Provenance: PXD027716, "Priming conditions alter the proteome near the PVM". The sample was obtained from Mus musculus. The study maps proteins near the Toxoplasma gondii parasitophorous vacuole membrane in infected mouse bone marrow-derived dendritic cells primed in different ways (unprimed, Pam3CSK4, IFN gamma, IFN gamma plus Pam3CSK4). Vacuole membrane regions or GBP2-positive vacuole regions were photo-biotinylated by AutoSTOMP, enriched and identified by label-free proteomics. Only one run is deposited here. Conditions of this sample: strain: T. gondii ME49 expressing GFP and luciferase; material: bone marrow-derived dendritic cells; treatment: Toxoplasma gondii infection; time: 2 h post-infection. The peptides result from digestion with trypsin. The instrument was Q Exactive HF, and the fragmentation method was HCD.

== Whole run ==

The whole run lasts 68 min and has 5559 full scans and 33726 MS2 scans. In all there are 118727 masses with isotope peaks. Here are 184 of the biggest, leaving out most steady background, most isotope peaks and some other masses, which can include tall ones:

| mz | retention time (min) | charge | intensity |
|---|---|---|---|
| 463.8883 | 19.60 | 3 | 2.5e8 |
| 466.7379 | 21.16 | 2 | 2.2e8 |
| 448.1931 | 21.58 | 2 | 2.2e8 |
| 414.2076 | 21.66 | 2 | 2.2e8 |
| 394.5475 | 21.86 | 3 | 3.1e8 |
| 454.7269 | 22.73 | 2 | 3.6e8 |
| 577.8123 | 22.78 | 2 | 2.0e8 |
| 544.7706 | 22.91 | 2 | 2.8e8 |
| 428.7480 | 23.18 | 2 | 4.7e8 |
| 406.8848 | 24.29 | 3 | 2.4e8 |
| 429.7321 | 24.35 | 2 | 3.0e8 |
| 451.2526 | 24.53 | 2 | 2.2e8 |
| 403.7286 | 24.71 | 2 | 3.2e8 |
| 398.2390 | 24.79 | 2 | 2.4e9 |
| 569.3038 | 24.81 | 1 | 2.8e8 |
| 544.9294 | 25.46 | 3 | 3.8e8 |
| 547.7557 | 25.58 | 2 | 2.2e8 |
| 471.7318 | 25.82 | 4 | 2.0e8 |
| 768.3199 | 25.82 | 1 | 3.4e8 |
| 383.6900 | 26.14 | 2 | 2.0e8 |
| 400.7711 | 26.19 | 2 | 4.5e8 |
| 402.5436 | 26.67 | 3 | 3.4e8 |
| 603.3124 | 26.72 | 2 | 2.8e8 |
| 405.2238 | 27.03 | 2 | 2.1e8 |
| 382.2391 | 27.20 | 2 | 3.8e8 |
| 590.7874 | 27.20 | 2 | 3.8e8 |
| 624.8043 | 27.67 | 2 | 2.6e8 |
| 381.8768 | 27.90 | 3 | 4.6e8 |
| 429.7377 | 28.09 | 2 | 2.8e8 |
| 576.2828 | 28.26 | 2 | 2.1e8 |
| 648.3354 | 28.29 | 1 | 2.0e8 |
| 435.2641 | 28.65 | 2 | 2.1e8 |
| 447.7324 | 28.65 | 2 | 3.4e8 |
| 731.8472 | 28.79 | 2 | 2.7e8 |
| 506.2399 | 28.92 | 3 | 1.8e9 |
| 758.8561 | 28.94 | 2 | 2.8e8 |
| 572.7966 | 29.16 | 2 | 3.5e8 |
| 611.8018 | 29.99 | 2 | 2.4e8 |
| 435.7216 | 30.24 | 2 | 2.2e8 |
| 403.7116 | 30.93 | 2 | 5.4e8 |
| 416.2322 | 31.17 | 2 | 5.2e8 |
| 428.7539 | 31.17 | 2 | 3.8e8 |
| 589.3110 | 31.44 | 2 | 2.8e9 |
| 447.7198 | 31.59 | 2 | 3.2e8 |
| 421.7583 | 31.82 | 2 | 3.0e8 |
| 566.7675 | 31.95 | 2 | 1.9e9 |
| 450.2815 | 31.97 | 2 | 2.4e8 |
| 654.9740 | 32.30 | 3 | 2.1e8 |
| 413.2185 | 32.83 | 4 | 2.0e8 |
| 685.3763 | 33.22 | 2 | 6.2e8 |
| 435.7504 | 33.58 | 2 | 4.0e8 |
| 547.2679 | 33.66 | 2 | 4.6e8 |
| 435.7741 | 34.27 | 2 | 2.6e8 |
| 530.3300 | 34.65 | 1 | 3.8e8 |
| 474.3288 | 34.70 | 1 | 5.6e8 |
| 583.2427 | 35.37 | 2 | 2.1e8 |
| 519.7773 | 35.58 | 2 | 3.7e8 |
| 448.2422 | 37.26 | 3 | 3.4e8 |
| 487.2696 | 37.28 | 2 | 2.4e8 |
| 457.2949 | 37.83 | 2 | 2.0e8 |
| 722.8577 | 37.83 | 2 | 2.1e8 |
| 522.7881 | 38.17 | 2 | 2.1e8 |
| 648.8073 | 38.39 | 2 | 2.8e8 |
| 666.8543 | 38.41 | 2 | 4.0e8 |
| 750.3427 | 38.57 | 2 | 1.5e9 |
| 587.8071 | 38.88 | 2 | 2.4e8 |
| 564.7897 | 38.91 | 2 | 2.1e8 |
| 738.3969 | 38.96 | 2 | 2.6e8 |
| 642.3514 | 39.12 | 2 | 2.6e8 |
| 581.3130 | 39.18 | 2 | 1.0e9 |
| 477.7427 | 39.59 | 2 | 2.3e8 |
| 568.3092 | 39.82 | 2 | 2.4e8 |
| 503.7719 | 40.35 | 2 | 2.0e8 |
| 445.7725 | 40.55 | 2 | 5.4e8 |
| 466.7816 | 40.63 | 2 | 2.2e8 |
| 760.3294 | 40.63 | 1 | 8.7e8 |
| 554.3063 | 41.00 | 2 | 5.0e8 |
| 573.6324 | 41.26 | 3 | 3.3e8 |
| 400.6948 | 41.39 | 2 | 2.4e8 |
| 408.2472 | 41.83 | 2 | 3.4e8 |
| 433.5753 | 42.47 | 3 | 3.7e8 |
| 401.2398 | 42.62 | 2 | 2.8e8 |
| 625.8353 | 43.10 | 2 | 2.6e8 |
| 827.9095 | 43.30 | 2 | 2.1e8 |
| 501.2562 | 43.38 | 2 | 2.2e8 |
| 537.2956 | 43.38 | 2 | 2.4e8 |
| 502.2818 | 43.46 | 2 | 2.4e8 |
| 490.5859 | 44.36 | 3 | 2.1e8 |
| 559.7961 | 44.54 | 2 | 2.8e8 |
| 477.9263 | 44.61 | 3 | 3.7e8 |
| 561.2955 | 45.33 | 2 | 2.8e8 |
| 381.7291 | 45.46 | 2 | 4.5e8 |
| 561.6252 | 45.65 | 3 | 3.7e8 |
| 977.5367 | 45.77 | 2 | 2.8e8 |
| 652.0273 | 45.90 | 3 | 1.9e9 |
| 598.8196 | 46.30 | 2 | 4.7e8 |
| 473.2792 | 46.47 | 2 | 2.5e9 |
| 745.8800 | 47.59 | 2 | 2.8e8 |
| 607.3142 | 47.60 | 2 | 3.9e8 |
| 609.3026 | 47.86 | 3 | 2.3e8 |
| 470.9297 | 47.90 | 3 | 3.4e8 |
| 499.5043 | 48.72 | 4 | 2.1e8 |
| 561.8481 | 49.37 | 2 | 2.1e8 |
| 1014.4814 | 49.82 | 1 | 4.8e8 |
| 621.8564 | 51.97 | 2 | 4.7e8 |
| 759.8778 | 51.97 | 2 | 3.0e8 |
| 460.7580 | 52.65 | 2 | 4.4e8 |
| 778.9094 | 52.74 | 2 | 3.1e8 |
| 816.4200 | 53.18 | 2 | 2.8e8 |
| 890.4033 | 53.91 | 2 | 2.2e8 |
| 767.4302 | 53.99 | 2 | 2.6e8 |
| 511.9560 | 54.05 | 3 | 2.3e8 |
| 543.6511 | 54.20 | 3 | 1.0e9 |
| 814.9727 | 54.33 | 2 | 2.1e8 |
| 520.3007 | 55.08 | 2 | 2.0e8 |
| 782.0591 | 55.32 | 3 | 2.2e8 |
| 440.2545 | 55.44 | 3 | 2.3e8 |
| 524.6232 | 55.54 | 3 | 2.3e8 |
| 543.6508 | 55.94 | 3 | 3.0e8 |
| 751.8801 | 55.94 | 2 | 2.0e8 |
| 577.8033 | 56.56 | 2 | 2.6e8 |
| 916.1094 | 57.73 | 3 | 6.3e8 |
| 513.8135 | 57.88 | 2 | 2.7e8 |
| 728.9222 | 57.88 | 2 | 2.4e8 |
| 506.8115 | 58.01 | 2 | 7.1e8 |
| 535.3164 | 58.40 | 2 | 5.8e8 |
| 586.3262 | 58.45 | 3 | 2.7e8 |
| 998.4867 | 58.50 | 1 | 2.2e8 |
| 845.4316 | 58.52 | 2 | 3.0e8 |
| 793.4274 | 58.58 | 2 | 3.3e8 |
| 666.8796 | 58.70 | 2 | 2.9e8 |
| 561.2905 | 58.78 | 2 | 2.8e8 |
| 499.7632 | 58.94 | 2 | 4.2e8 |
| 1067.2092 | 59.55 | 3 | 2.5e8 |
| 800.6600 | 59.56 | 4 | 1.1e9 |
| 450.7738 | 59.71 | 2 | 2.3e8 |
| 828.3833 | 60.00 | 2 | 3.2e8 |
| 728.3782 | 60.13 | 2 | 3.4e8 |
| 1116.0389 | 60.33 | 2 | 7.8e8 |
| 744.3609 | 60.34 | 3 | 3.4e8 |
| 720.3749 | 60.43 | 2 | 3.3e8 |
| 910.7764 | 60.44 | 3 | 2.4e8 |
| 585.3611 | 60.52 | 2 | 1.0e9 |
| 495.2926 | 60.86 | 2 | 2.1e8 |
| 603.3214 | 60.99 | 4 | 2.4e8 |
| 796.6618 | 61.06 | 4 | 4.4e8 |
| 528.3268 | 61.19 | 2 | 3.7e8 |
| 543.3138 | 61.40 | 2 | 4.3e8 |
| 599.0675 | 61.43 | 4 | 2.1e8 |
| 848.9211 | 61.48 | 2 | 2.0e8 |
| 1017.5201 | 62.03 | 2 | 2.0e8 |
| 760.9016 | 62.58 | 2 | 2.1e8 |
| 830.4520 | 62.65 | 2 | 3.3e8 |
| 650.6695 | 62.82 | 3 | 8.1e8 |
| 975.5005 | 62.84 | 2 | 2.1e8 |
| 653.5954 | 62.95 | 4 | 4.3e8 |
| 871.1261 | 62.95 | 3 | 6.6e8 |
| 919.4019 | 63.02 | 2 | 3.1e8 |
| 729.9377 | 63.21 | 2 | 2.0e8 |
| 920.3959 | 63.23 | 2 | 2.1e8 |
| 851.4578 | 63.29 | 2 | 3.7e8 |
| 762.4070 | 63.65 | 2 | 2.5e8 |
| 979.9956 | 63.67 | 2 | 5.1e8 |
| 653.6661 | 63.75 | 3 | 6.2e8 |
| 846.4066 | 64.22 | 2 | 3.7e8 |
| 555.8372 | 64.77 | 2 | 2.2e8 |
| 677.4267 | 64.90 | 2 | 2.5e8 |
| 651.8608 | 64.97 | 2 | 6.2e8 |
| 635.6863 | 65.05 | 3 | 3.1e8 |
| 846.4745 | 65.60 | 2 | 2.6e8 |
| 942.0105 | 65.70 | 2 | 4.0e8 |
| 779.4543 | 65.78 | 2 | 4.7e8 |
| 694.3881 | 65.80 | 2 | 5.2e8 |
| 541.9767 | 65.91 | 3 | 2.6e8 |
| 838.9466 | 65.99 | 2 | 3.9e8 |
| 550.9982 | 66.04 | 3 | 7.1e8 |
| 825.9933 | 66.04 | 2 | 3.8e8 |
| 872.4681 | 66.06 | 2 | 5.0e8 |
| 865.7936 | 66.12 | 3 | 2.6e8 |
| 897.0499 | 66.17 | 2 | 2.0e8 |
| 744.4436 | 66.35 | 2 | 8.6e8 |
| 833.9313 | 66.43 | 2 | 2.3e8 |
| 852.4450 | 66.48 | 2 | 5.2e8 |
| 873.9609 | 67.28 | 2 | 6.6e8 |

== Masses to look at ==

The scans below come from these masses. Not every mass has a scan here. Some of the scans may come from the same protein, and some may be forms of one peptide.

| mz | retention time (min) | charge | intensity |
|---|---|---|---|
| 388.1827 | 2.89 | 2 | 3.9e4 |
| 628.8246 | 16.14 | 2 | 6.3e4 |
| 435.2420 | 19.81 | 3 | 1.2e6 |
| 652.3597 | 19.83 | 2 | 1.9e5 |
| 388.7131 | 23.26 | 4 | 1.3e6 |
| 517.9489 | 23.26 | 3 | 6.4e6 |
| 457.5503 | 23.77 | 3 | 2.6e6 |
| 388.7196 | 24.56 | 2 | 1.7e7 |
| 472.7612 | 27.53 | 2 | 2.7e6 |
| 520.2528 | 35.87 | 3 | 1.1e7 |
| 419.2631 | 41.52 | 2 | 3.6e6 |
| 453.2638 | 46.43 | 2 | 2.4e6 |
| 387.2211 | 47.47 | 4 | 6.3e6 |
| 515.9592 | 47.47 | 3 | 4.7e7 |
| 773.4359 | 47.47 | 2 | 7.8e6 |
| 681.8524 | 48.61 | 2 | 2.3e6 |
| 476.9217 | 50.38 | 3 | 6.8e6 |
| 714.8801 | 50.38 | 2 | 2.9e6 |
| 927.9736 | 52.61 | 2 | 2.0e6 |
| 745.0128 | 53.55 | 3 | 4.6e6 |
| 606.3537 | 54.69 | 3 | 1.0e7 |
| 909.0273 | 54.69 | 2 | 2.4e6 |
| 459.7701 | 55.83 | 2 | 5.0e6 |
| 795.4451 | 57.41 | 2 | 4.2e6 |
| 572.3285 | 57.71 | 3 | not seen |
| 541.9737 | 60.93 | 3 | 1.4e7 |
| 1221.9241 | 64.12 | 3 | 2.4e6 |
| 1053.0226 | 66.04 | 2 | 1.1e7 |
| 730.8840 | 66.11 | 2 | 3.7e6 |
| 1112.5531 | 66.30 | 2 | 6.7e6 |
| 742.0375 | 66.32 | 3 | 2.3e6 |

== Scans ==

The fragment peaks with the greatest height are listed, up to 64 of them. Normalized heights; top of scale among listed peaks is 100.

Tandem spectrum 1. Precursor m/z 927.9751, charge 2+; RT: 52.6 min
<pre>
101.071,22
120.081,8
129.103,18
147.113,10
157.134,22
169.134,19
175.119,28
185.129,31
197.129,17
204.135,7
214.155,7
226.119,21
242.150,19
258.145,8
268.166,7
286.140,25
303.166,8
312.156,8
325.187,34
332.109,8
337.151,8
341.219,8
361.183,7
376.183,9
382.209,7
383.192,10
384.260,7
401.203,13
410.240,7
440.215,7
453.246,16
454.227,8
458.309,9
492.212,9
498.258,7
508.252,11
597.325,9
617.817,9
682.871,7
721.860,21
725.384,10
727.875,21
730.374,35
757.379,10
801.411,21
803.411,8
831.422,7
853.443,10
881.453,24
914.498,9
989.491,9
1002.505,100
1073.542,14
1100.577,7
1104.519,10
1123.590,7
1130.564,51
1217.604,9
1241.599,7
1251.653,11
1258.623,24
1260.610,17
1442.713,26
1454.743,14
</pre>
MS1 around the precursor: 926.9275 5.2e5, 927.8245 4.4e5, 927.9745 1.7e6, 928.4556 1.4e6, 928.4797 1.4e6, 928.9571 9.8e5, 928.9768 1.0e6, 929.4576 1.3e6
Labelled peaks: Q immonium at 101.071; a2 at 157.134; y1 at 175.119; b2 at 185.129; int. GAP at 226.119; b3-H2O at 268.166; int. DPV at 312.156; int. PVQ at 325.187; int. PVQG at 382.209; b4-H2O at 383.192; b4 at 401.203; int. PVQGA at 453.246; y4 at 458.309; b5 at 498.258; b6 at 597.325; b7 at 725.384; y14++ at 727.875; b9 at 853.443; y9 at 1002.505; y10 at 1073.542; y11 at 1130.564; y12-NH3 at 1241.599; y12 at 1258.623; y14 at 1454.743
Possible sequences:
1. ALTDPVQGAPC[Carbamidomethyl]SAEALVR 99%
Source protein: Mucosa-associated lymphoid tissue lymphoma translocation protein 1 homolog (Malt1, Q2TBA3)
Likely also present: VGEGPGVC[Carbamidomethyl]WLAPEQTAGK [z=2] - y1 at 147.113; y2 at 204.135; b3 at 286.140; b5 at 440.215; y7 at 730.374; y8 at 801.411; y9 at 914.498; y10 at 1100.577; y11 at 1260.610

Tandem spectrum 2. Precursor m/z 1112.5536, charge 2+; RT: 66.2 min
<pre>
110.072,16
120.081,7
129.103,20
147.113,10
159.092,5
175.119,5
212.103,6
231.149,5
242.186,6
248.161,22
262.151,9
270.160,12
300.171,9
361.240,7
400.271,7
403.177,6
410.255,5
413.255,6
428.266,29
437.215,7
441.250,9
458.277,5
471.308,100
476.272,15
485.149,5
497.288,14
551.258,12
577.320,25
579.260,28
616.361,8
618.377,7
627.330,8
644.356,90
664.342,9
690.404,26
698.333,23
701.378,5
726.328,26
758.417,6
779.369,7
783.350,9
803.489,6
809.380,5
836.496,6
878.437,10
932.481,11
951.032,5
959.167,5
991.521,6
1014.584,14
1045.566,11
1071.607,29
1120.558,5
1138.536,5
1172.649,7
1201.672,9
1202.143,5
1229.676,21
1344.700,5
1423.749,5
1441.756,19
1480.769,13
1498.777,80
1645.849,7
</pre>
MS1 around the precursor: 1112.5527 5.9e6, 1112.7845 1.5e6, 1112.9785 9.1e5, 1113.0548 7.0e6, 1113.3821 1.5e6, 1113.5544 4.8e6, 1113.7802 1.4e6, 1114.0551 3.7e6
Labelled peaks: F immonium at 120.081; y1-H2O at 129.103; y1 at 147.113; W immonium at 159.092; int. PN at 212.103; b2 at 242.186; y2 at 248.161; int. IW at 300.171; a3 at 400.271; b3-H2O at 410.255; b3 at 428.266; y4 at 476.272; int. WC[Trioxidation]F at 485.149; y5 at 577.320; b4 at 579.260; y13-NH3++ at 664.342; y6 at 690.404; a5 at 698.333; b5 at 726.328; b6 at 783.350; y7 at 803.489; y9 at 1014.584; y10 at 1071.607; y11 at 1172.649; y12 at 1229.676; y13 at 1344.700; y14-H2O at 1423.749; y14 at 1441.756; y15-H2O at 1480.769; y15 at 1498.777; y16 at 1645.849
Possible sequences:
1. KIWC[Trioxidation]FGPDGTGPNILTDITK 90%
Source protein: Elongation factor 2 (Eef2, P58252)

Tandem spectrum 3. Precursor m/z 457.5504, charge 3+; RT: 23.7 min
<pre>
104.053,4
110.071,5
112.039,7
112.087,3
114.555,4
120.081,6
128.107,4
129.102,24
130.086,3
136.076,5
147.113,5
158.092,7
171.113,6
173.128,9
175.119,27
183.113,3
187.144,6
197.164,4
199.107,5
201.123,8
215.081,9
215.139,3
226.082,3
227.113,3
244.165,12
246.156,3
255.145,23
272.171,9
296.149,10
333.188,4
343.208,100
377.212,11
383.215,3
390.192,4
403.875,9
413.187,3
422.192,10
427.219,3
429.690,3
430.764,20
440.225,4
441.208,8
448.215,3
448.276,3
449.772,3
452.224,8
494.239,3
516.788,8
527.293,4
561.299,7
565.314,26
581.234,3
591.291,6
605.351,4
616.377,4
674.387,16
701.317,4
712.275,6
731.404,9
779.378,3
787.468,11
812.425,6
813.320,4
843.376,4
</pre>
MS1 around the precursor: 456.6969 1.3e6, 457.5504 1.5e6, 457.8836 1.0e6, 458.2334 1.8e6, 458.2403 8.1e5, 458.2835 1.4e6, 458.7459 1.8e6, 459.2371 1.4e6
Labelled peaks: M immonium at 104.053; H immonium at 110.071; R-NH3 immonium at 112.087; y1-NH3 at 158.092; a2 at 171.113; y1 at 175.119; b2 at 199.107; y2 at 246.156; y3 at 383.215; y7-CH4SO++ at 390.192; y7-H2O++ at 413.187; y7++ at 422.192; y7-CH4SO at 779.378; y7 at 843.376
Possible sequences:
1. TPTLDPDTM[Oxidation]HAR 90%
Source protein: Tripartite motif-containing protein 14 (Trim14, Q8BVW3)
Likely also present: KLILDSAR [z=2] - y3 at 333.188; y4 at 448.215; y5 at 561.299; y6 at 674.387; y7 at 787.468

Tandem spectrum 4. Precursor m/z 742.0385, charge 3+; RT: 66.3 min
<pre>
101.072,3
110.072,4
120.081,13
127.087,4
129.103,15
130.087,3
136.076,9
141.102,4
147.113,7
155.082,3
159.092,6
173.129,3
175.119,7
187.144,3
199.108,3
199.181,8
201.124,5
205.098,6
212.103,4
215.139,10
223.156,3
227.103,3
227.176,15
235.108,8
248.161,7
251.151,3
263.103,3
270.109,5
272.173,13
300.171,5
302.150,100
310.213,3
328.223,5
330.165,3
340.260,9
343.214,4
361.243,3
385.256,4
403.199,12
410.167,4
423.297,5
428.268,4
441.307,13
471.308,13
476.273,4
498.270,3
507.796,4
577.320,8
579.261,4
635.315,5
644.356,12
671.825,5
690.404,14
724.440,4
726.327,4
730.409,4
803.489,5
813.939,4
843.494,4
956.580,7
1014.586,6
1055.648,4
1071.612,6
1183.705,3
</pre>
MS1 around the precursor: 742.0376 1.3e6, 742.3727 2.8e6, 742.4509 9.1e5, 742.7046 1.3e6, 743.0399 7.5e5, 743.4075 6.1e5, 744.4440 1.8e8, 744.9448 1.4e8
The same neutral mass as scan 2, in a different charge state and at about the same time. Shared peaks include that scan's y1, y2, y4, y5, y6, y7, y9 and y10.
Labelled peaks: F immonium at 120.081; y1-H2O at 129.103; y1-NH3 at 130.087; y1 at 147.113; W immonium at 159.092; y2 at 248.161; int. GPD at 270.109; int. FGP at 302.150; int. ILT-H2O at 310.213; int. ILT at 328.223; int. LTD at 330.165; y3 at 361.243; b3 at 428.268; y4 at 476.273; y9++ at 507.796; y5 at 577.320; b4 at 579.261; y6 at 690.404; b5 at 726.327; y7 at 803.489; y9 at 1014.586; y10 at 1071.612
Possible sequences:
1. KIWC[Trioxidation]FGPDGTGPNILTDITK 85%
Source protein: Elongation factor 2 (Eef2, P58252)

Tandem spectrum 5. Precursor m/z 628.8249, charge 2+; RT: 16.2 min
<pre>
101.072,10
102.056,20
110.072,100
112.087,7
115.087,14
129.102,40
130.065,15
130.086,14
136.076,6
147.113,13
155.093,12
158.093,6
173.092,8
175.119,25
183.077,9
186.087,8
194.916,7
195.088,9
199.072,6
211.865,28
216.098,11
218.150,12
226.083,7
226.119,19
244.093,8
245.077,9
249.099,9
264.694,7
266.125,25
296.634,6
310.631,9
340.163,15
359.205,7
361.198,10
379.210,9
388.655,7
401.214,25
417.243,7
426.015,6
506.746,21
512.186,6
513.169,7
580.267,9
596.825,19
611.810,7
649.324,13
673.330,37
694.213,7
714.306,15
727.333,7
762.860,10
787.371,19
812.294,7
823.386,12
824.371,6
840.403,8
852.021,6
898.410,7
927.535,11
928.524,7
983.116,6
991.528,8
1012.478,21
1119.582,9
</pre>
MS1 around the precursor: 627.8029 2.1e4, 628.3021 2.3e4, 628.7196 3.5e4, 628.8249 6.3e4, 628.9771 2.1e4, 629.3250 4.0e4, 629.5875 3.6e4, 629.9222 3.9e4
Labelled peaks: Q immonium at 101.072; H immonium at 110.072; y1-H2O at 129.102; y1-NH3 at 130.086; y1 at 147.113; y2 at 218.150; b2-NH3 at 249.099; b2 at 266.125; b3-H2O at 361.198; b3 at 379.210; y4 at 417.243; precursor-CH4SO++ at 596.825; b7 at 840.403; y9 at 991.528; y10 at 1119.582
Possible sequences:
1. HQISM[Oxidation]QVAQAK 99%
Source protein: 1-acyl-sn-glycerol-3-phosphate acyltransferase delta (Agpat4, Q8K4X7)

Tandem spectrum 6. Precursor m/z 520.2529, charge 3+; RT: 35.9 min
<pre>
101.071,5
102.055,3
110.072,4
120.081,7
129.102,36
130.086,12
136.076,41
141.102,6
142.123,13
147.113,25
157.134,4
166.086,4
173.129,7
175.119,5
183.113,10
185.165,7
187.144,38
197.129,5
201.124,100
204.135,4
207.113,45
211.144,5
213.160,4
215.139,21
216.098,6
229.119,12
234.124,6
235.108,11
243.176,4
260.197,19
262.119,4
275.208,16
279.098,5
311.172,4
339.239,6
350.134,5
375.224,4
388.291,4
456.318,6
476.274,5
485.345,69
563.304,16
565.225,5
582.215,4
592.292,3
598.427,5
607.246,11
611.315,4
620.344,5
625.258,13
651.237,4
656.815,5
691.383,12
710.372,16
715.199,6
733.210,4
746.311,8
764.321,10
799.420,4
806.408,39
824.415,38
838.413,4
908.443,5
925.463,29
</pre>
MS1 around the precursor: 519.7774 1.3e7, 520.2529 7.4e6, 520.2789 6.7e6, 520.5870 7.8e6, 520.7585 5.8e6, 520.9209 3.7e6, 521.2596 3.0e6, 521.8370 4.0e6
Labelled peaks: E immonium at 102.055; H immonium at 110.072; y1-H2O at 129.102; y1-NH3 at 130.086; y1 at 147.113; a2 at 201.124; b2 at 229.119; y4++ at 243.176; y2 at 275.208; int. PIK at 339.239; y3 at 388.291; y4 at 485.345; y10-H2O++ at 592.292; y5 at 598.427; y11-H2O++ at 656.815
Possible sequences:
1. DLEEDHAC[Trioxidation]IPIKK 80%
Source protein: Elongation factor 2 (Eef2, P58252), if the peptide is right

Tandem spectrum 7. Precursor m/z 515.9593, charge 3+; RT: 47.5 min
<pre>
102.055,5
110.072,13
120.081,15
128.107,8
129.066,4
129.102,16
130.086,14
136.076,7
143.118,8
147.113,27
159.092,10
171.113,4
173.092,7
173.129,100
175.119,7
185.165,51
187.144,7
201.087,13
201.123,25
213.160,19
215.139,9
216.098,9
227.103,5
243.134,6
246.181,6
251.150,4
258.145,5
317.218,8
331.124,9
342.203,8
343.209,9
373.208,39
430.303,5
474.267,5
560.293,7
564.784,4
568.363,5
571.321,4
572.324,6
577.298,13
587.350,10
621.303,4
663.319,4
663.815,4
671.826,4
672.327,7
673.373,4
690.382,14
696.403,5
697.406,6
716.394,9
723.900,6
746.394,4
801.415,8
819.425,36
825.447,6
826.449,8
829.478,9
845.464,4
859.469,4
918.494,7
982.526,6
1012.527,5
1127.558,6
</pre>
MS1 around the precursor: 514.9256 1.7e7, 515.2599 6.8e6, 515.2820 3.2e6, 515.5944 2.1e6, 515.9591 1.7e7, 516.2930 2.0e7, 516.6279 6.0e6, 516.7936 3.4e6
Labelled peaks: E immonium at 102.055; H immonium at 110.072; y1-H2O at 129.102; y1-NH3 at 130.086; y1 at 147.113; a2 at 173.129; b2 at 201.123; y2-H2O at 258.145; b6-H2O++ at 342.203; y9++ at 560.293; y11++ at 673.373; y12++ at 723.900; y6 at 746.394; y7 at 845.464; y8 at 982.526
Possible sequences:
1. VTLLHHVLEEVEK 99%
Source protein: Inverted formin-2 (Inf2, Q0GNC1)
Likely also present: SLTNDWEEHLAVK [z=3] - y2 at 246.181; y3 at 317.218; y4 at 430.303; y6 at 696.403; y7 at 825.447

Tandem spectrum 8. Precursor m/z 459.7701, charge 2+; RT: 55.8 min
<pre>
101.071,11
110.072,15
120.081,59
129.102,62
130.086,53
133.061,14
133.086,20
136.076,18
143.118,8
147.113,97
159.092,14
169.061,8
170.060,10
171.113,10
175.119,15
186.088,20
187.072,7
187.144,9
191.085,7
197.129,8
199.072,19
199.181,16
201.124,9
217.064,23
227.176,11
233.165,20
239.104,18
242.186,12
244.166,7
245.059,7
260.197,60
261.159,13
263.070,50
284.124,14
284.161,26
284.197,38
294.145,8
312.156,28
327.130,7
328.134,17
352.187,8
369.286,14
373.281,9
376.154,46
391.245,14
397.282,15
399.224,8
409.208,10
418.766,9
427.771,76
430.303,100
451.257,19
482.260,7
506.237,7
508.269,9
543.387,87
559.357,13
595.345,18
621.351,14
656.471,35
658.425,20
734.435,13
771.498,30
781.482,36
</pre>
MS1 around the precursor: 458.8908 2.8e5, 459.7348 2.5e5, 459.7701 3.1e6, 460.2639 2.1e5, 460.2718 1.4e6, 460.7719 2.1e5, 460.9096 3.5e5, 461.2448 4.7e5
Labelled peaks: y1-H2O at 129.102; y1-NH3 at 130.086; y1 at 147.113; b2-CH4SO at 199.072; y2-H2O at 242.186; b2-H2O at 245.059; y2 at 260.197; b2 at 263.070; int. LIG at 284.197; b3-CH4SO at 312.156; y3 at 373.281; b3 at 376.154; int. LIGL at 397.282; int. DLIG at 399.224; precursor-CH4SO++ at 427.771; y4 at 430.303; precursor-NH3++ at 451.257; b5-CH4SO at 482.260; y5 at 543.387; b6-CH4SO at 595.345; y6 at 656.471; y7 at 771.498
Possible sequences:
1. M[Oxidation]DLIGLLK 99%
Source protein: 1-acyl-sn-glycerol-3-phosphate acyltransferase delta (Agpat4, Q8K4X7)

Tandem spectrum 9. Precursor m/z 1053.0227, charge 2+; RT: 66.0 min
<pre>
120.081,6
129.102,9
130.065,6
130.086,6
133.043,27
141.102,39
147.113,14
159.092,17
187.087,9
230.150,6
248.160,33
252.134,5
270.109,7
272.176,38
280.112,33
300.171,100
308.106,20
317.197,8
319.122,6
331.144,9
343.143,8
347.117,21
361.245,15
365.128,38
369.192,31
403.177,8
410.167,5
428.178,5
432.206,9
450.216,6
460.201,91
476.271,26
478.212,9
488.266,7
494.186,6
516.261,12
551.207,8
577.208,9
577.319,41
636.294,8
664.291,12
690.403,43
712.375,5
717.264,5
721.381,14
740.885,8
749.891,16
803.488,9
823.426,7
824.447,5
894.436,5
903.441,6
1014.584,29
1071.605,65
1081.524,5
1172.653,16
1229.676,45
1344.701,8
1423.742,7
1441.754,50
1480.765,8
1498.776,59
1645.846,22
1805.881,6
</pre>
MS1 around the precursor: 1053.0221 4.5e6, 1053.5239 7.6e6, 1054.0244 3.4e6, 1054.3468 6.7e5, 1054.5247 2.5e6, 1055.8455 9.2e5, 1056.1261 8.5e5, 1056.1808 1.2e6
Compared with scan 2, this peptide measures about 119.06 Da lighter. The peaks in common include that scan's y9, y10, y11, y12, y13, y14, y15 and y16. Shifted by that mass: scan 2's b4 to 460.201 (b3 here), b6 to 664.291 (b5 here).
Labelled peaks: F immonium at 120.081; y1-H2O at 129.102; y1-NH3 at 130.086; C(cam) immonium at 133.043; y1 at 147.113; W immonium at 159.092; y2-H2O at 230.150; y2 at 248.160; int. GPD at 270.109; a2 at 272.176; int. C[Carbamidomethyl]F-CO at 280.112; b2 at 300.171; int. C[Carbamidomethyl]F at 308.106; int. WC[Carbamidomethyl]-CO at 319.122; int. WC[Carbamidomethyl] at 347.117; y3 at 361.245; int. C[Carbamidomethyl]FG at 365.128; int. PDGTG at 428.178; a3 at 432.206; b3 at 460.201; y4 at 476.271; int. WC[Carbamidomethyl]F at 494.186; int. WC[Carbamidomethyl]FG at 551.207; y5 at 577.319; a5 at 636.294; b5 at 664.291; y6 at 690.403; y14-H2O++ at 712.375; y14++ at 721.381; y15-H2O++ at 740.885; y15++ at 749.891; y7 at 803.488; y16++ at 823.426; y17-H2O++ at 894.436; y17++ at 903.441; y9 at 1014.584; y10 at 1071.605; y11 at 1172.653; y12 at 1229.676; y13 at 1344.701; y14-H2O at 1423.742; y14 at 1441.754; y15-H2O at 1480.765; y15 at 1498.776; y16 at 1645.846; y17 at 1805.881
Possible sequences:
1. IWC[Carbamidomethyl]FGPDGTGPNILTDITK 99%
Source protein: Elongation factor 2 (Eef2, P58252)

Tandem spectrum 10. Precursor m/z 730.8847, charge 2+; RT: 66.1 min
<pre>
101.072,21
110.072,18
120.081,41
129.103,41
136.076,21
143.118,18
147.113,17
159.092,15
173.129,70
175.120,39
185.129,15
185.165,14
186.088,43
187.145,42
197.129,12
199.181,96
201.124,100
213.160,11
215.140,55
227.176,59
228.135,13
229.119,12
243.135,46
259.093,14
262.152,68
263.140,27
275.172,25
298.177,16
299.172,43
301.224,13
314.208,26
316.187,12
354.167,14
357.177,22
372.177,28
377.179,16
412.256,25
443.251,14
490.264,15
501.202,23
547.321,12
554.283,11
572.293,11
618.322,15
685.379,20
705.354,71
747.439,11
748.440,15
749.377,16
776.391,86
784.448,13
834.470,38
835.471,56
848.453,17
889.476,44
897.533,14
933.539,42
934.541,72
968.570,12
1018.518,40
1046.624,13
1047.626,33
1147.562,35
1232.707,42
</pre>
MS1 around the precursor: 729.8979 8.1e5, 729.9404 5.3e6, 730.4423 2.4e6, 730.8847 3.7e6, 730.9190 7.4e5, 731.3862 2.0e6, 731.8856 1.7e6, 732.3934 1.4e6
Labelled peaks: Q immonium at 101.072; a2 at 173.129; y1 at 175.120; b2 at 201.124; y2 at 262.152; b3 at 314.208; int. LEE-H2O at 354.167; int. QLD at 357.177; int. LEE at 372.177; y3 at 377.179; b4 at 443.251; y4 at 490.264; b5-H2O at 554.283; b5 at 572.293; y5 at 618.322; b6 at 685.379; y6 at 705.354; y7 at 776.391; y8 at 889.476; y9 at 1018.518; y10 at 1147.562
Possible sequences:
1. SLLEELASQLDSR 99%
Source protein: Golgin subfamily A member 4 (Golga4, Q91VW5)
Likely also present: LIGQIVSSITASLR [z=2] - b2 at 227.176; b4 at 412.256; y5 at 547.321; y7 at 747.439; y8 at 834.470; y9 at 933.539; y10 at 1046.624

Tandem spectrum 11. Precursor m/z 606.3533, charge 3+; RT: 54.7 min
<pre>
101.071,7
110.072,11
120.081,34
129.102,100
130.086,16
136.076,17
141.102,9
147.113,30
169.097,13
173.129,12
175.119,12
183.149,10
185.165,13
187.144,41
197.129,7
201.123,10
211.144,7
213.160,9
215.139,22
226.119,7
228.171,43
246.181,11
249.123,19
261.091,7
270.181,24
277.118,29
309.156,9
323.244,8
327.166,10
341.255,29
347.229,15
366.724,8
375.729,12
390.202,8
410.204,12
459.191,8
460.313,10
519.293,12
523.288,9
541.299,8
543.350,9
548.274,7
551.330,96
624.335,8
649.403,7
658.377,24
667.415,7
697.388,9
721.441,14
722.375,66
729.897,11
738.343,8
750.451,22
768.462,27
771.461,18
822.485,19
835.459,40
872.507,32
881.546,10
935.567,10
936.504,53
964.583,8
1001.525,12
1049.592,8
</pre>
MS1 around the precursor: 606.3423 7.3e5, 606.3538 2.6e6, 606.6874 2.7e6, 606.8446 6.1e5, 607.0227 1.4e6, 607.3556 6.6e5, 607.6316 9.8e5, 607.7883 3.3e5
Labelled peaks: y1-H2O at 129.102; y1-NH3 at 130.086; y1 at 147.113; b2-NH3 at 211.144; int. PAG at 226.119; b2 at 228.171; y2 at 246.181; b3-H2O at 323.244; int. PAGT at 327.166; b3 at 341.255; y3 at 347.229; b8-H2O++ at 375.729; y4 at 460.313; int. PAGTTL at 541.299; y5-CH4SO at 543.350; b7-H2O at 649.403; y6-CH4SO at 658.377; b7 at 667.415; y6 at 722.375; y14-H2O++ at 729.897; b8-H2O at 750.451; b8 at 768.462; y7-CH4SO at 771.461; y7 at 835.459; y8-CH4SO at 872.507; b9 at 881.546; y8 at 936.504; b10-H2O at 964.583; y9 at 1049.592
Possible sequences:
1. VKIPAGTTLTLDM[Oxidation]LTVK 99%
Source protein: N-acetylneuraminate-9-phosphate synthase (Nans, Q99J77)

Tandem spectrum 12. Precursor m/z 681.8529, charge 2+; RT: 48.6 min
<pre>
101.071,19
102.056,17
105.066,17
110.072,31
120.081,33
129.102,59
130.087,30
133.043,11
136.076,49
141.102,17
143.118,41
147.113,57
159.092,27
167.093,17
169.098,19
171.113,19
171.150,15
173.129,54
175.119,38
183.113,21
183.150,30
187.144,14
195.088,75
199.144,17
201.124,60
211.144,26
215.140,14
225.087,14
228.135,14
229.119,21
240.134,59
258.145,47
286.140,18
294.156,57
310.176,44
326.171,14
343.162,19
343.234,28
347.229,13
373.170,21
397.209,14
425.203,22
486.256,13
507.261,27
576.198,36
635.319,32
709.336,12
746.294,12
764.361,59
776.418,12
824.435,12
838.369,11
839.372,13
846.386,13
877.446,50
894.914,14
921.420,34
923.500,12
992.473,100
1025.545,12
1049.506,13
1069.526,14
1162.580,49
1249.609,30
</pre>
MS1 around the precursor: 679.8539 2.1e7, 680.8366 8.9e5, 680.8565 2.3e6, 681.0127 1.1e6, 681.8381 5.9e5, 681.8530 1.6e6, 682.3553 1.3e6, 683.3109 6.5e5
Labelled peaks: Q immonium at 101.071; E immonium at 102.056; y1-H2O at 129.102; y1-NH3 at 130.087; C(cam) immonium at 133.043; y1 at 147.113; a2 at 173.129; b2-H2O at 183.113; b2 at 201.124; b3-H2O at 240.134; b3 at 258.145; int. GLD at 286.140; y3 at 347.229; int. SGLD at 373.170; b5 at 486.256; y4 at 507.261; y5 at 635.319; y6 at 764.361; y7 at 877.446; y8 at 992.473; y10 at 1162.580; y11 at 1249.609
Possible sequences:
1. LSGLDLEQC[Carbamidomethyl]SLK 99%
Source protein: Mucosa-associated lymphoid tissue lymphoma translocation protein 1 homolog (Malt1, Q2TBA3)

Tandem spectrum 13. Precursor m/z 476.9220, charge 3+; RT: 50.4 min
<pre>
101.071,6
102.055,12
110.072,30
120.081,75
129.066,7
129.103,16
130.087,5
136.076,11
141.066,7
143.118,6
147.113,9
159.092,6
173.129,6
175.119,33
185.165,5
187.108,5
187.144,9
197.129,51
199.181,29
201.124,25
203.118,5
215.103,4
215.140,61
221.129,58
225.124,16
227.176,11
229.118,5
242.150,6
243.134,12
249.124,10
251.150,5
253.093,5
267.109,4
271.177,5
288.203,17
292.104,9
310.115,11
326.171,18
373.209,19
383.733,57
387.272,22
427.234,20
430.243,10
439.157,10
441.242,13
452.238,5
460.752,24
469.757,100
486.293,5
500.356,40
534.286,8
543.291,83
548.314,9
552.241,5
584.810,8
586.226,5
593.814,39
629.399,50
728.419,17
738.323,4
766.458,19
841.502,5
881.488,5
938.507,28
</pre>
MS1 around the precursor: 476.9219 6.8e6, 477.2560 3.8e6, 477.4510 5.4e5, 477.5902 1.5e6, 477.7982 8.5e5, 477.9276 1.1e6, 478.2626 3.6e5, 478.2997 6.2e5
Labelled peaks: a1 at 102.055; H immonium at 110.072; F immonium at 120.081; y1 at 175.119; a2 at 215.140; int. TF-CO at 221.129; b2-H2O at 225.124; b2 at 243.134; int. TF at 249.124; int. DH at 253.093; int. HE at 267.109; y2-NH3 at 271.177; y2 at 288.203; int. GDH at 310.115; b3-H2O at 326.171; y6++ at 383.733; y3 at 387.272; int. GDHE at 439.157; y7++ at 441.242; y8-H2O++ at 460.752; y8++ at 469.757; y4 at 500.356; y9-H2O++ at 534.286; y9++ at 543.291; y10-H2O++ at 584.810; y10++ at 593.814; y5 at 629.399; y6 at 766.458; y7 at 881.488; y8 at 938.507
Possible sequences:
1. ELTFGDHELVIR 99%
Source protein: Sodium/hydrogen exchanger 6 (Slc9a6, A1L3P4)

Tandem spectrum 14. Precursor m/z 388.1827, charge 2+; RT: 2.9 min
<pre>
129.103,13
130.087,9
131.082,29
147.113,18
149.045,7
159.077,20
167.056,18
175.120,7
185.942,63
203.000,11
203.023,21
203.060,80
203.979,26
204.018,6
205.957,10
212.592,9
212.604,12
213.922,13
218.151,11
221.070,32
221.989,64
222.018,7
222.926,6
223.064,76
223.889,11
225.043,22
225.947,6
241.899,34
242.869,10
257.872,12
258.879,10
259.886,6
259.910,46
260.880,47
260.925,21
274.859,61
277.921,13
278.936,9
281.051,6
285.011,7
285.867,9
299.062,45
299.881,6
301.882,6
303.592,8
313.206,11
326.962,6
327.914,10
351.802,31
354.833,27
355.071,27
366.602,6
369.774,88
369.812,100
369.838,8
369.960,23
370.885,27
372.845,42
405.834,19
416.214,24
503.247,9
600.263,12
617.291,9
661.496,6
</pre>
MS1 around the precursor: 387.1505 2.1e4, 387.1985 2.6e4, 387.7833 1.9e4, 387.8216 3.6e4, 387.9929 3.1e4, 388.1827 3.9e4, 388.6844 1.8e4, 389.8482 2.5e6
Labelled peaks: y1-H2O at 129.103; y1-NH3 at 130.087; a2 at 131.082; y1 at 147.113; b2 at 159.077; y4 at 416.214; y5 at 503.247; y6-NH3 at 600.263; y6 at 617.291
Possible sequences:
1. SANSPDGK 90%
Source protein: Elongation factor 2 (Eef2, P58252)

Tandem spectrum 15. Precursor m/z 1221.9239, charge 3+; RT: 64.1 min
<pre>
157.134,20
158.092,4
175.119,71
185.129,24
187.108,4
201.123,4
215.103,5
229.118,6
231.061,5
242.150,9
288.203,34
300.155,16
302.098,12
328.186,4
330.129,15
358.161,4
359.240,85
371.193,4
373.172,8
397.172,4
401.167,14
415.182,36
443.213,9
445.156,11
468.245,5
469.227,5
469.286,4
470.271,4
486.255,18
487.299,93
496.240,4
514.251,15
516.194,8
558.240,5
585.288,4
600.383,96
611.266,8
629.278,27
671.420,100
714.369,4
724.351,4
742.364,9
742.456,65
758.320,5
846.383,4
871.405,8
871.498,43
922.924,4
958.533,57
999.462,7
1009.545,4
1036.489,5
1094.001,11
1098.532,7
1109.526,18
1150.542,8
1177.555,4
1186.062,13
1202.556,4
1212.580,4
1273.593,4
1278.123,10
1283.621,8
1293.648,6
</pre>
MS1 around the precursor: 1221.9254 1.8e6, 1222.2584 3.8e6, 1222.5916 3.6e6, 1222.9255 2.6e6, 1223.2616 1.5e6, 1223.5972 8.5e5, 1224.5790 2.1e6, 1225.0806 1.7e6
Labelled peaks: a2 at 157.134; y1-NH3 at 158.092; y1 at 175.119; b2 at 185.129; int. DV-CO at 187.108; int. DL-CO at 201.123; int. DV at 215.103; int. DL at 229.118; int. DD at 231.061; int. LQ at 242.150; y2 at 288.203; b3 at 300.155; int. ADD at 302.098; int. VDL at 328.186; int. DDV at 330.129; int. DLE at 358.161; y3 at 359.240; int. LEQ at 371.193; b4-H2O at 397.172; int. ADDV at 401.167; b4 at 415.182; int. DVDL at 443.213; int. DDVD at 445.156; y4-H2O at 469.286; y4-NH3 at 470.271; a5 at 486.255; y4 at 487.299; b5-H2O at 496.240; b5 at 514.251; y5 at 600.383; b6-H2O at 611.266; b6 at 629.278; y6 at 671.420; a7 at 714.369; b7-H2O at 724.351; b7 at 742.364; y7 at 742.456; b8 at 871.405; y8 at 871.498; b17++ at 922.924; y9 at 958.533; b9 at 999.462; b20++ at 1036.489; b21++ at 1094.001; b10 at 1098.532; y10 at 1109.526; b22++ at 1150.542; b23-NH3++ at 1177.555; b23++ at 1186.062; b24-H2O++ at 1212.580; b25++ at 1278.123; b12 at 1283.621; y12 at 1293.648
Possible sequences:
1. LADDVDLEQVANETHGHVGADLAALC[Trioxidation]SEAALQAIR 90%
Source protein: Transitional endoplasmic reticulum ATPase (Vcp, Q01853)

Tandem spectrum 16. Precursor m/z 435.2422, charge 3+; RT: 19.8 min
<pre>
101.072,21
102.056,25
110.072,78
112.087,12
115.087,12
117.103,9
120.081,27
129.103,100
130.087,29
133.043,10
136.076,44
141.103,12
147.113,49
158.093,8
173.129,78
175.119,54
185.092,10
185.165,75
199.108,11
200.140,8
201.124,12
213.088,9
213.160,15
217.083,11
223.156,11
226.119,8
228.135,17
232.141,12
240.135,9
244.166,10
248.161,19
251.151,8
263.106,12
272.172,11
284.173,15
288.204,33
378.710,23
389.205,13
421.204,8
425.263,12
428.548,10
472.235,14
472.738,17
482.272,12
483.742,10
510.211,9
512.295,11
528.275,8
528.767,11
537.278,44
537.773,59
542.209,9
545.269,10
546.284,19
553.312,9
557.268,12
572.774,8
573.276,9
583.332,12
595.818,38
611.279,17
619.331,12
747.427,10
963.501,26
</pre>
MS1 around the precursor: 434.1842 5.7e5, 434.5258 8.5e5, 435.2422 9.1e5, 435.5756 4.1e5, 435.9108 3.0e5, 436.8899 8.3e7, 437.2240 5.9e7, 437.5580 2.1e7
Labelled peaks: Q immonium at 101.072; E immonium at 102.056; y1-H2O at 129.103; y1-NH3 at 130.087; y1 at 147.113; a2 at 185.165; b2 at 213.160; y2 at 248.161; y9-H2O++ at 537.278; y9-NH3++ at 537.773; y9++ at 546.284; y10++ at 595.818; y5 at 619.331; y6 at 747.427; y8 at 963.501
Possible sequences:
1. IVQSEKEELTK 99%
Source protein: Golgin subfamily A member 4 (Golga4, Q91VW5)

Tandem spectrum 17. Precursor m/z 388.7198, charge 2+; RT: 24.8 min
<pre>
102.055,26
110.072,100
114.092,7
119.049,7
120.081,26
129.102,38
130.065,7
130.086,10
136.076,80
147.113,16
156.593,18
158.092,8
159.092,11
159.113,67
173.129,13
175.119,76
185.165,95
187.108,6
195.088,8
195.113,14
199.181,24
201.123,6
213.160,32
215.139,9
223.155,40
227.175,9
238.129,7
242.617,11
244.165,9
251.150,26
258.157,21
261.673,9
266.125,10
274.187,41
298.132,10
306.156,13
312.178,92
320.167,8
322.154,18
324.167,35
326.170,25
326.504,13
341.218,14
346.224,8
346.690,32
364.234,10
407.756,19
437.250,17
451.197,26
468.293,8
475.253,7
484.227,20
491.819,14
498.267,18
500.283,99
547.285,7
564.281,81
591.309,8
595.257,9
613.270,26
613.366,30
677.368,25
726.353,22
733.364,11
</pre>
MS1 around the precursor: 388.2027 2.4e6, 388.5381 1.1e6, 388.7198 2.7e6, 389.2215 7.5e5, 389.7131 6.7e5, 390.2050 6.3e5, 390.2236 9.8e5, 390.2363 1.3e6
Labelled peaks: y1-H2O at 129.102; y1-NH3 at 130.086; y1 at 147.113; a2 at 185.165; b2 at 213.160; b5-H2O at 498.267; y5 at 564.281; y6 at 677.368
Possible sequences:
1. VLTAMNK 55%
2. VIQTMGK 5%

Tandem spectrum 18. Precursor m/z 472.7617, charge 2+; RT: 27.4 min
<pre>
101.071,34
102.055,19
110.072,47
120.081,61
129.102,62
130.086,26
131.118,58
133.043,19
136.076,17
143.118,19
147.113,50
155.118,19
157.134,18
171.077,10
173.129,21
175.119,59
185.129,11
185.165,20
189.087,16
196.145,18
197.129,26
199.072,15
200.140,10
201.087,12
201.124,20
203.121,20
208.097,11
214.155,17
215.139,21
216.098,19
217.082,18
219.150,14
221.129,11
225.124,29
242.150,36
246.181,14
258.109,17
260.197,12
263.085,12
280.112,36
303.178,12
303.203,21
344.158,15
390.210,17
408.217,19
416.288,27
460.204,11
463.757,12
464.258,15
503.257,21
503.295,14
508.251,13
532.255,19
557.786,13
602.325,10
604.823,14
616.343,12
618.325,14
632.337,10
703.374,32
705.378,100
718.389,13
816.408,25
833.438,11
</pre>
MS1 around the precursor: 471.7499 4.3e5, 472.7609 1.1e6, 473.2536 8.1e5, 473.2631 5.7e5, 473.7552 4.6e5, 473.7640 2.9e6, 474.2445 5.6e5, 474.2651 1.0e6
Labelled peaks: a1 at 101.071; E immonium at 102.055; y1 at 175.119; a2 at 214.155; b2-NH3 at 225.124; b2 at 242.150; y4 at 390.210; precursor-H2O++ at 463.757; y5 at 503.295; y6 at 632.337; y7 at 703.374
Possible sequences:
1. QLAELAGSR 98%
Source protein: Mucosa-associated lymphoid tissue lymphoma translocation protein 1 homolog (Malt1, Q2TBA3)

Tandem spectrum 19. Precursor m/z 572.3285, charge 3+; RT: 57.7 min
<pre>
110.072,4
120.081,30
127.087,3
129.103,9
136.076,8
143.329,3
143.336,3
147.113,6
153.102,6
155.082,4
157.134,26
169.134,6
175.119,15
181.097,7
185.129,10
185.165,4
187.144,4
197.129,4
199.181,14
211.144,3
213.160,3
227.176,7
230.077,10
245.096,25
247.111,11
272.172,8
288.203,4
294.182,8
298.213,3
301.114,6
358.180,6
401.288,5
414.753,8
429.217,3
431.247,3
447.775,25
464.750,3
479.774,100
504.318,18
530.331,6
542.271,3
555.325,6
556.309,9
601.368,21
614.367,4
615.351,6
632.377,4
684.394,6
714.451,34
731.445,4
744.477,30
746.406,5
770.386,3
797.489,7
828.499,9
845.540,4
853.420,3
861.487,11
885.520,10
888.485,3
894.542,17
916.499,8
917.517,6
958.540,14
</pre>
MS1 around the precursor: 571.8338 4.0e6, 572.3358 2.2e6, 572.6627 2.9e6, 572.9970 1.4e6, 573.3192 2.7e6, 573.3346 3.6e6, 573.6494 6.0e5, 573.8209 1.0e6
Labelled peaks: none
Possible sequences: none found
Seems to contain ions of: ALPM[Oxidation]IAEIIR [z=2] - y1 at 175.119; b2 at 185.129; y2 at 288.203; y3 at 401.288; b4 at 429.217; y4 at 530.331; y5 at 601.368; y6 at 714.451; y7 at 861.487; y8 at 958.540

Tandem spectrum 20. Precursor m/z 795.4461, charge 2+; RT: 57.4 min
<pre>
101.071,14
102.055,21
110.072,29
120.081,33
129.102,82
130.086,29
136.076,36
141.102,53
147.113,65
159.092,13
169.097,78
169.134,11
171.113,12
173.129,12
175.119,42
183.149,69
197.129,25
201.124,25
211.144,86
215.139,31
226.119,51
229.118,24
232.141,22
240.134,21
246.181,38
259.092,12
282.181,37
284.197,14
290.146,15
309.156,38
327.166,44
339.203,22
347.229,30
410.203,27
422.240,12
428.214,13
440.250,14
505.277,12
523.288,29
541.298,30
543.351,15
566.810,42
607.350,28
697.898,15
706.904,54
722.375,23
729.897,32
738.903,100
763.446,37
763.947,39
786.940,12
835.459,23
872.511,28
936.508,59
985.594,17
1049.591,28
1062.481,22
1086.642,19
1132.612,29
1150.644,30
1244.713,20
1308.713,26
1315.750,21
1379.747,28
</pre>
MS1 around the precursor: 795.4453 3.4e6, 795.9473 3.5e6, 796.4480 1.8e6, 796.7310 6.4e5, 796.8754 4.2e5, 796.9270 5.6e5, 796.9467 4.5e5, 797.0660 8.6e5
Against scan 11, the neutral mass is about 227.16 Da lighter. The peaks in common include that scan's y1, y2, y3, y6, y7, y8 and y9. Shifted by that mass: scan 11's b7 to 440.250 (b5 here), b8 to 541.298 (b6 here).
Labelled peaks: y1-H2O at 129.102; y1-NH3 at 130.086; int. PA-CO at 141.102; y1 at 147.113; int. PA at 169.097; int. TV-CO at 173.129; a2 at 183.149; int. TL-H2O at 197.129; int. TV at 201.124; b2 at 211.144; int. TL at 215.139; int. PAG at 226.119; int. LD at 229.118; y2 at 246.181; b3 at 282.181; int. PAGT at 327.166; b4 at 339.203; y3 at 347.229; b5-H2O at 422.240; int. PAGTT at 428.214; b5 at 440.250; b6-H2O at 523.288; b6 at 541.298; y5-CH4SO at 543.351; y5 at 607.350; y14-CH4SO++ at 706.904; y6 at 722.375; y14-H2O++ at 729.897; y14++ at 738.903; precursor-CH4SO++ at 763.446; precursor-CH4SO++ 13C at 763.947; y7 at 835.459; y8-CH4SO at 872.511; y8 at 936.508; y9-CH4SO at 985.594; y9 at 1049.591; y10-CH4SO at 1086.642; y10 at 1150.644; y12-CH4SO at 1244.713; y12 at 1308.713; y13-CH4SO at 1315.750; y13 at 1379.747
Possible sequences:
1. IPAGTTLTLDM[Oxidation]LTVK 99%
Source protein: N-acetylneuraminate-9-phosphate synthase (Nans, Q99J77)

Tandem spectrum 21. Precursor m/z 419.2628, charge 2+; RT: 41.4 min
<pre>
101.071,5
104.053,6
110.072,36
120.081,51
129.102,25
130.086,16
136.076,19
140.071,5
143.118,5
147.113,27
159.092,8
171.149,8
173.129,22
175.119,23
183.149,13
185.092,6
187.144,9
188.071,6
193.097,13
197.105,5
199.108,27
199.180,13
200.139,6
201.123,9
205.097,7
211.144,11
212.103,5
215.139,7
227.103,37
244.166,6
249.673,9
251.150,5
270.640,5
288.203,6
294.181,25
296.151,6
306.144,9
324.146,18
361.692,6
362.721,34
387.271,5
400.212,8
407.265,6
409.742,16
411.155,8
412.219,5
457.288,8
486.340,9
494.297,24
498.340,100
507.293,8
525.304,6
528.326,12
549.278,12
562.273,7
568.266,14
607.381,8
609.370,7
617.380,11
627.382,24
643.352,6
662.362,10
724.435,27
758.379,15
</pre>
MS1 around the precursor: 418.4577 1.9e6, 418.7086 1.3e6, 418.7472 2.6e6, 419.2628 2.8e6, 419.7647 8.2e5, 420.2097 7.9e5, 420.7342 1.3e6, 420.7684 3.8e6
Labelled peaks: y1 at 175.119; a2 at 183.149; b2 at 211.144; y4++ at 249.673; y2 at 288.203; y6++ at 362.721; y4 at 498.340; y5-H2O at 609.370; y5 at 627.382; y6 at 724.435
Possible sequences:
1. LPEPLLR 99%
Source protein: Mucosa-associated lymphoid tissue lymphoma translocation protein 1 homolog (Malt1, Q2TBA3)

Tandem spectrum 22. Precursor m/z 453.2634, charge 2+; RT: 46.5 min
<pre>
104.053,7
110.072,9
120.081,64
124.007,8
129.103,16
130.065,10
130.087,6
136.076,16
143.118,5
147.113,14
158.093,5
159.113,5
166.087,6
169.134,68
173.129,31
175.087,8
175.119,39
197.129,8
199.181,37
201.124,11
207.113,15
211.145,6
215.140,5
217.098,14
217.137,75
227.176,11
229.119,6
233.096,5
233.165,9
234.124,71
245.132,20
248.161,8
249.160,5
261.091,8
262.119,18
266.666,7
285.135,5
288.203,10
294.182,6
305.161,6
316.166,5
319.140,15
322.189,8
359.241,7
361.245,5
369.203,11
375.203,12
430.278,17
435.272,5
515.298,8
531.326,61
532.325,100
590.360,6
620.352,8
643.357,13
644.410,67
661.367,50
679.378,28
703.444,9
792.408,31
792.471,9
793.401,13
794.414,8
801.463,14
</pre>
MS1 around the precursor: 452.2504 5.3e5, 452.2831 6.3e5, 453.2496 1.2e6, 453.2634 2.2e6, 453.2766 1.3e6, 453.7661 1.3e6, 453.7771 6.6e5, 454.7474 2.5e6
Labelled peaks: F immonium at 120.081; y1-NH3 at 158.093; y1 at 175.119; a2 at 234.124; b2 at 262.119; y2 at 288.203; y3 at 359.241; b3 at 375.203; y4 at 430.278; y5 at 531.326; y6 at 644.410
Possible sequences:
1. NFLTAAIR 99%
Source protein: Sterol-4-alpha-carboxylate 3-dehydrogenase, decarboxylating (Nsdhl, Q9R1J0)

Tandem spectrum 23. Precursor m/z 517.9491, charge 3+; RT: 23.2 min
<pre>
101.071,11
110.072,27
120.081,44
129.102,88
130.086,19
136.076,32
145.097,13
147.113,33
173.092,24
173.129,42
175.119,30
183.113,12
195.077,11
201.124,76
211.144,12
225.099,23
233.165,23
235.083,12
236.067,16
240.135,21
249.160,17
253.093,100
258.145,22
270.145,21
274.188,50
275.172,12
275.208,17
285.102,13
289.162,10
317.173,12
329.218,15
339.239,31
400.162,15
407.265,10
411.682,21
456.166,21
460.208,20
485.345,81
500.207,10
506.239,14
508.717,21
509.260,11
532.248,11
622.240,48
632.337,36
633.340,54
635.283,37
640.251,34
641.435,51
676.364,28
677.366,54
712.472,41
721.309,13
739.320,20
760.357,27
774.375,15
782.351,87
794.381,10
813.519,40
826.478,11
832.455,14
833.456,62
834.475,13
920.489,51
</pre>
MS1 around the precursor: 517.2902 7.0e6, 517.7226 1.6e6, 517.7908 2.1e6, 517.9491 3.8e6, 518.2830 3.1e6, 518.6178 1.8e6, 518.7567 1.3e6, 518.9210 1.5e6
Labelled peaks: H immonium at 110.072; y1-H2O at 129.102; y1-NH3 at 130.086; y1 at 147.113; y2 at 275.208; b2 at 285.102; int. PLK at 339.239; y8++ at 407.265; b9-H2O++ at 411.682; b5 at 456.166; y4 at 485.345; b7-H2O at 622.240; b7 at 640.251; y6 at 641.435; y7 at 712.472; b8-H2O at 721.309; b8 at 739.320; y8 at 813.519
Possible sequences:
1. M[Oxidation]HGGGPSVTAGVPLKK 99%
Source protein: Monofunctional C1-tetrahydrofolate synthase, mitochondrial (Mthfd1l, Q3V3R1)

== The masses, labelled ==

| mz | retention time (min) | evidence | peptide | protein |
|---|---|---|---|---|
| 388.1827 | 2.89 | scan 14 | SANSPDGK | Eef2 |
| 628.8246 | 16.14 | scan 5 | HQISM[Oxidation]QVAQAK | Agpat4 |
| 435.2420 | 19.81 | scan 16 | IVQSEKEELTK | Golga4 |
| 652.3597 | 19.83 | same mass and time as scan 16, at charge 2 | IVQSEKEELTK | Golga4 |
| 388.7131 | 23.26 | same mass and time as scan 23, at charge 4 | M[Oxidation]HGGGPSVTAGVPLKK | Mthfd1l |
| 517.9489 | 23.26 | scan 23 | M[Oxidation]HGGGPSVTAGVPLKK | Mthfd1l |
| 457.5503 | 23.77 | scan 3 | TPTLDPDTM[Oxidation]HAR | Trim14 |
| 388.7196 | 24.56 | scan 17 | VLTAMNK (uncertain) | - |
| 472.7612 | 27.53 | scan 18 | QLAELAGSR | Malt1 |
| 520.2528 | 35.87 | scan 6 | DLEEDHAC[Trioxidation]IPIKK (uncertain) | Eef2, if the peptide is right |
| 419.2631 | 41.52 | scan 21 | LPEPLLR | Malt1 |
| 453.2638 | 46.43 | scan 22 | NFLTAAIR | Nsdhl |
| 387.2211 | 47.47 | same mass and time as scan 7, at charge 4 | VTLLHHVLEEVEK | Inf2 |
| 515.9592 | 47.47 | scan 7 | VTLLHHVLEEVEK | Inf2 |
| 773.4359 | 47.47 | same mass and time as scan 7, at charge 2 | VTLLHHVLEEVEK | Inf2 |
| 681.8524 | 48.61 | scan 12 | LSGLDLEQC[Carbamidomethyl]SLK | Malt1 |
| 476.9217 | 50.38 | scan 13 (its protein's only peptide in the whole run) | ELTFGDHELVIR | Slc9a6 (rests on one peptide) |
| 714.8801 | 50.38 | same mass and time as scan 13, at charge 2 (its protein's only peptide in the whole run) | ELTFGDHELVIR | Slc9a6 (rests on one peptide) |
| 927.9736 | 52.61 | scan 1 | ALTDPVQGAPC[Carbamidomethyl]SAEALVR | Malt1 |
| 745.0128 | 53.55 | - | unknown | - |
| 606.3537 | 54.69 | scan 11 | VKIPAGTTLTLDM[Oxidation]LTVK | Nans |
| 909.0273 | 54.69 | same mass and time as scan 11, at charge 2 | VKIPAGTTLTLDM[Oxidation]LTVK | Nans |
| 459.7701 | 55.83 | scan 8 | M[Oxidation]DLIGLLK | Agpat4 |
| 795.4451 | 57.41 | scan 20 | IPAGTTLTLDM[Oxidation]LTVK | Nans |
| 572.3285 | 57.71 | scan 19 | unknown | - |
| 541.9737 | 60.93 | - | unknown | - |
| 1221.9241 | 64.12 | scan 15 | LADDVDLEQVANETHGHVGADLAALC[Trioxidation]SEAALQAIR | Vcp |
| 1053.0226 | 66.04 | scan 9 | IWC[Carbamidomethyl]FGPDGTGPNILTDITK | Eef2 |
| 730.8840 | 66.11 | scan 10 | SLLEELASQLDSR | Golga4 |
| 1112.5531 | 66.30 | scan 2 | KIWC[Trioxidation]FGPDGTGPNILTDITK | Eef2 |
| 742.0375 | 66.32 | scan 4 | KIWC[Trioxidation]FGPDGTGPNILTDITK | Eef2 |

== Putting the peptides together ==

- Scans 1, 12, 18 and 21: 4 peptides of Mucosa-associated lymphoid tissue lymphoma translocation protein 1 homolog (Malt1, Q2TBA3). These scans cover residues 39-45, 62-70, 75-86 and 567-584 of its 832 residues.
- Scans 2, 4, 9 and 14: 3 peptides of Elongation factor 2 (Eef2, P58252). These scans cover residues 276-283 and 648-667 of its 858 residues. Scan 6 may belong here too.
- Scans 5 and 8: 2 peptides of 1-acyl-sn-glycerol-3-phosphate acyltransferase delta (Agpat4, Q8K4X7). These scans cover residues 1-8 and 185-195 of its 378 residues.
- Scans 10 and 16: 2 peptides of Golgin subfamily A member 4 (Golga4, Q91VW5). These scans cover residues 1097-1107 and 1223-1235 of its 2238 residues.
- Scans 11 and 20: 2 peptides of N-acetylneuraminate-9-phosphate synthase (Nans, Q99J77). These scans cover residues 299-315 of its 359 residues.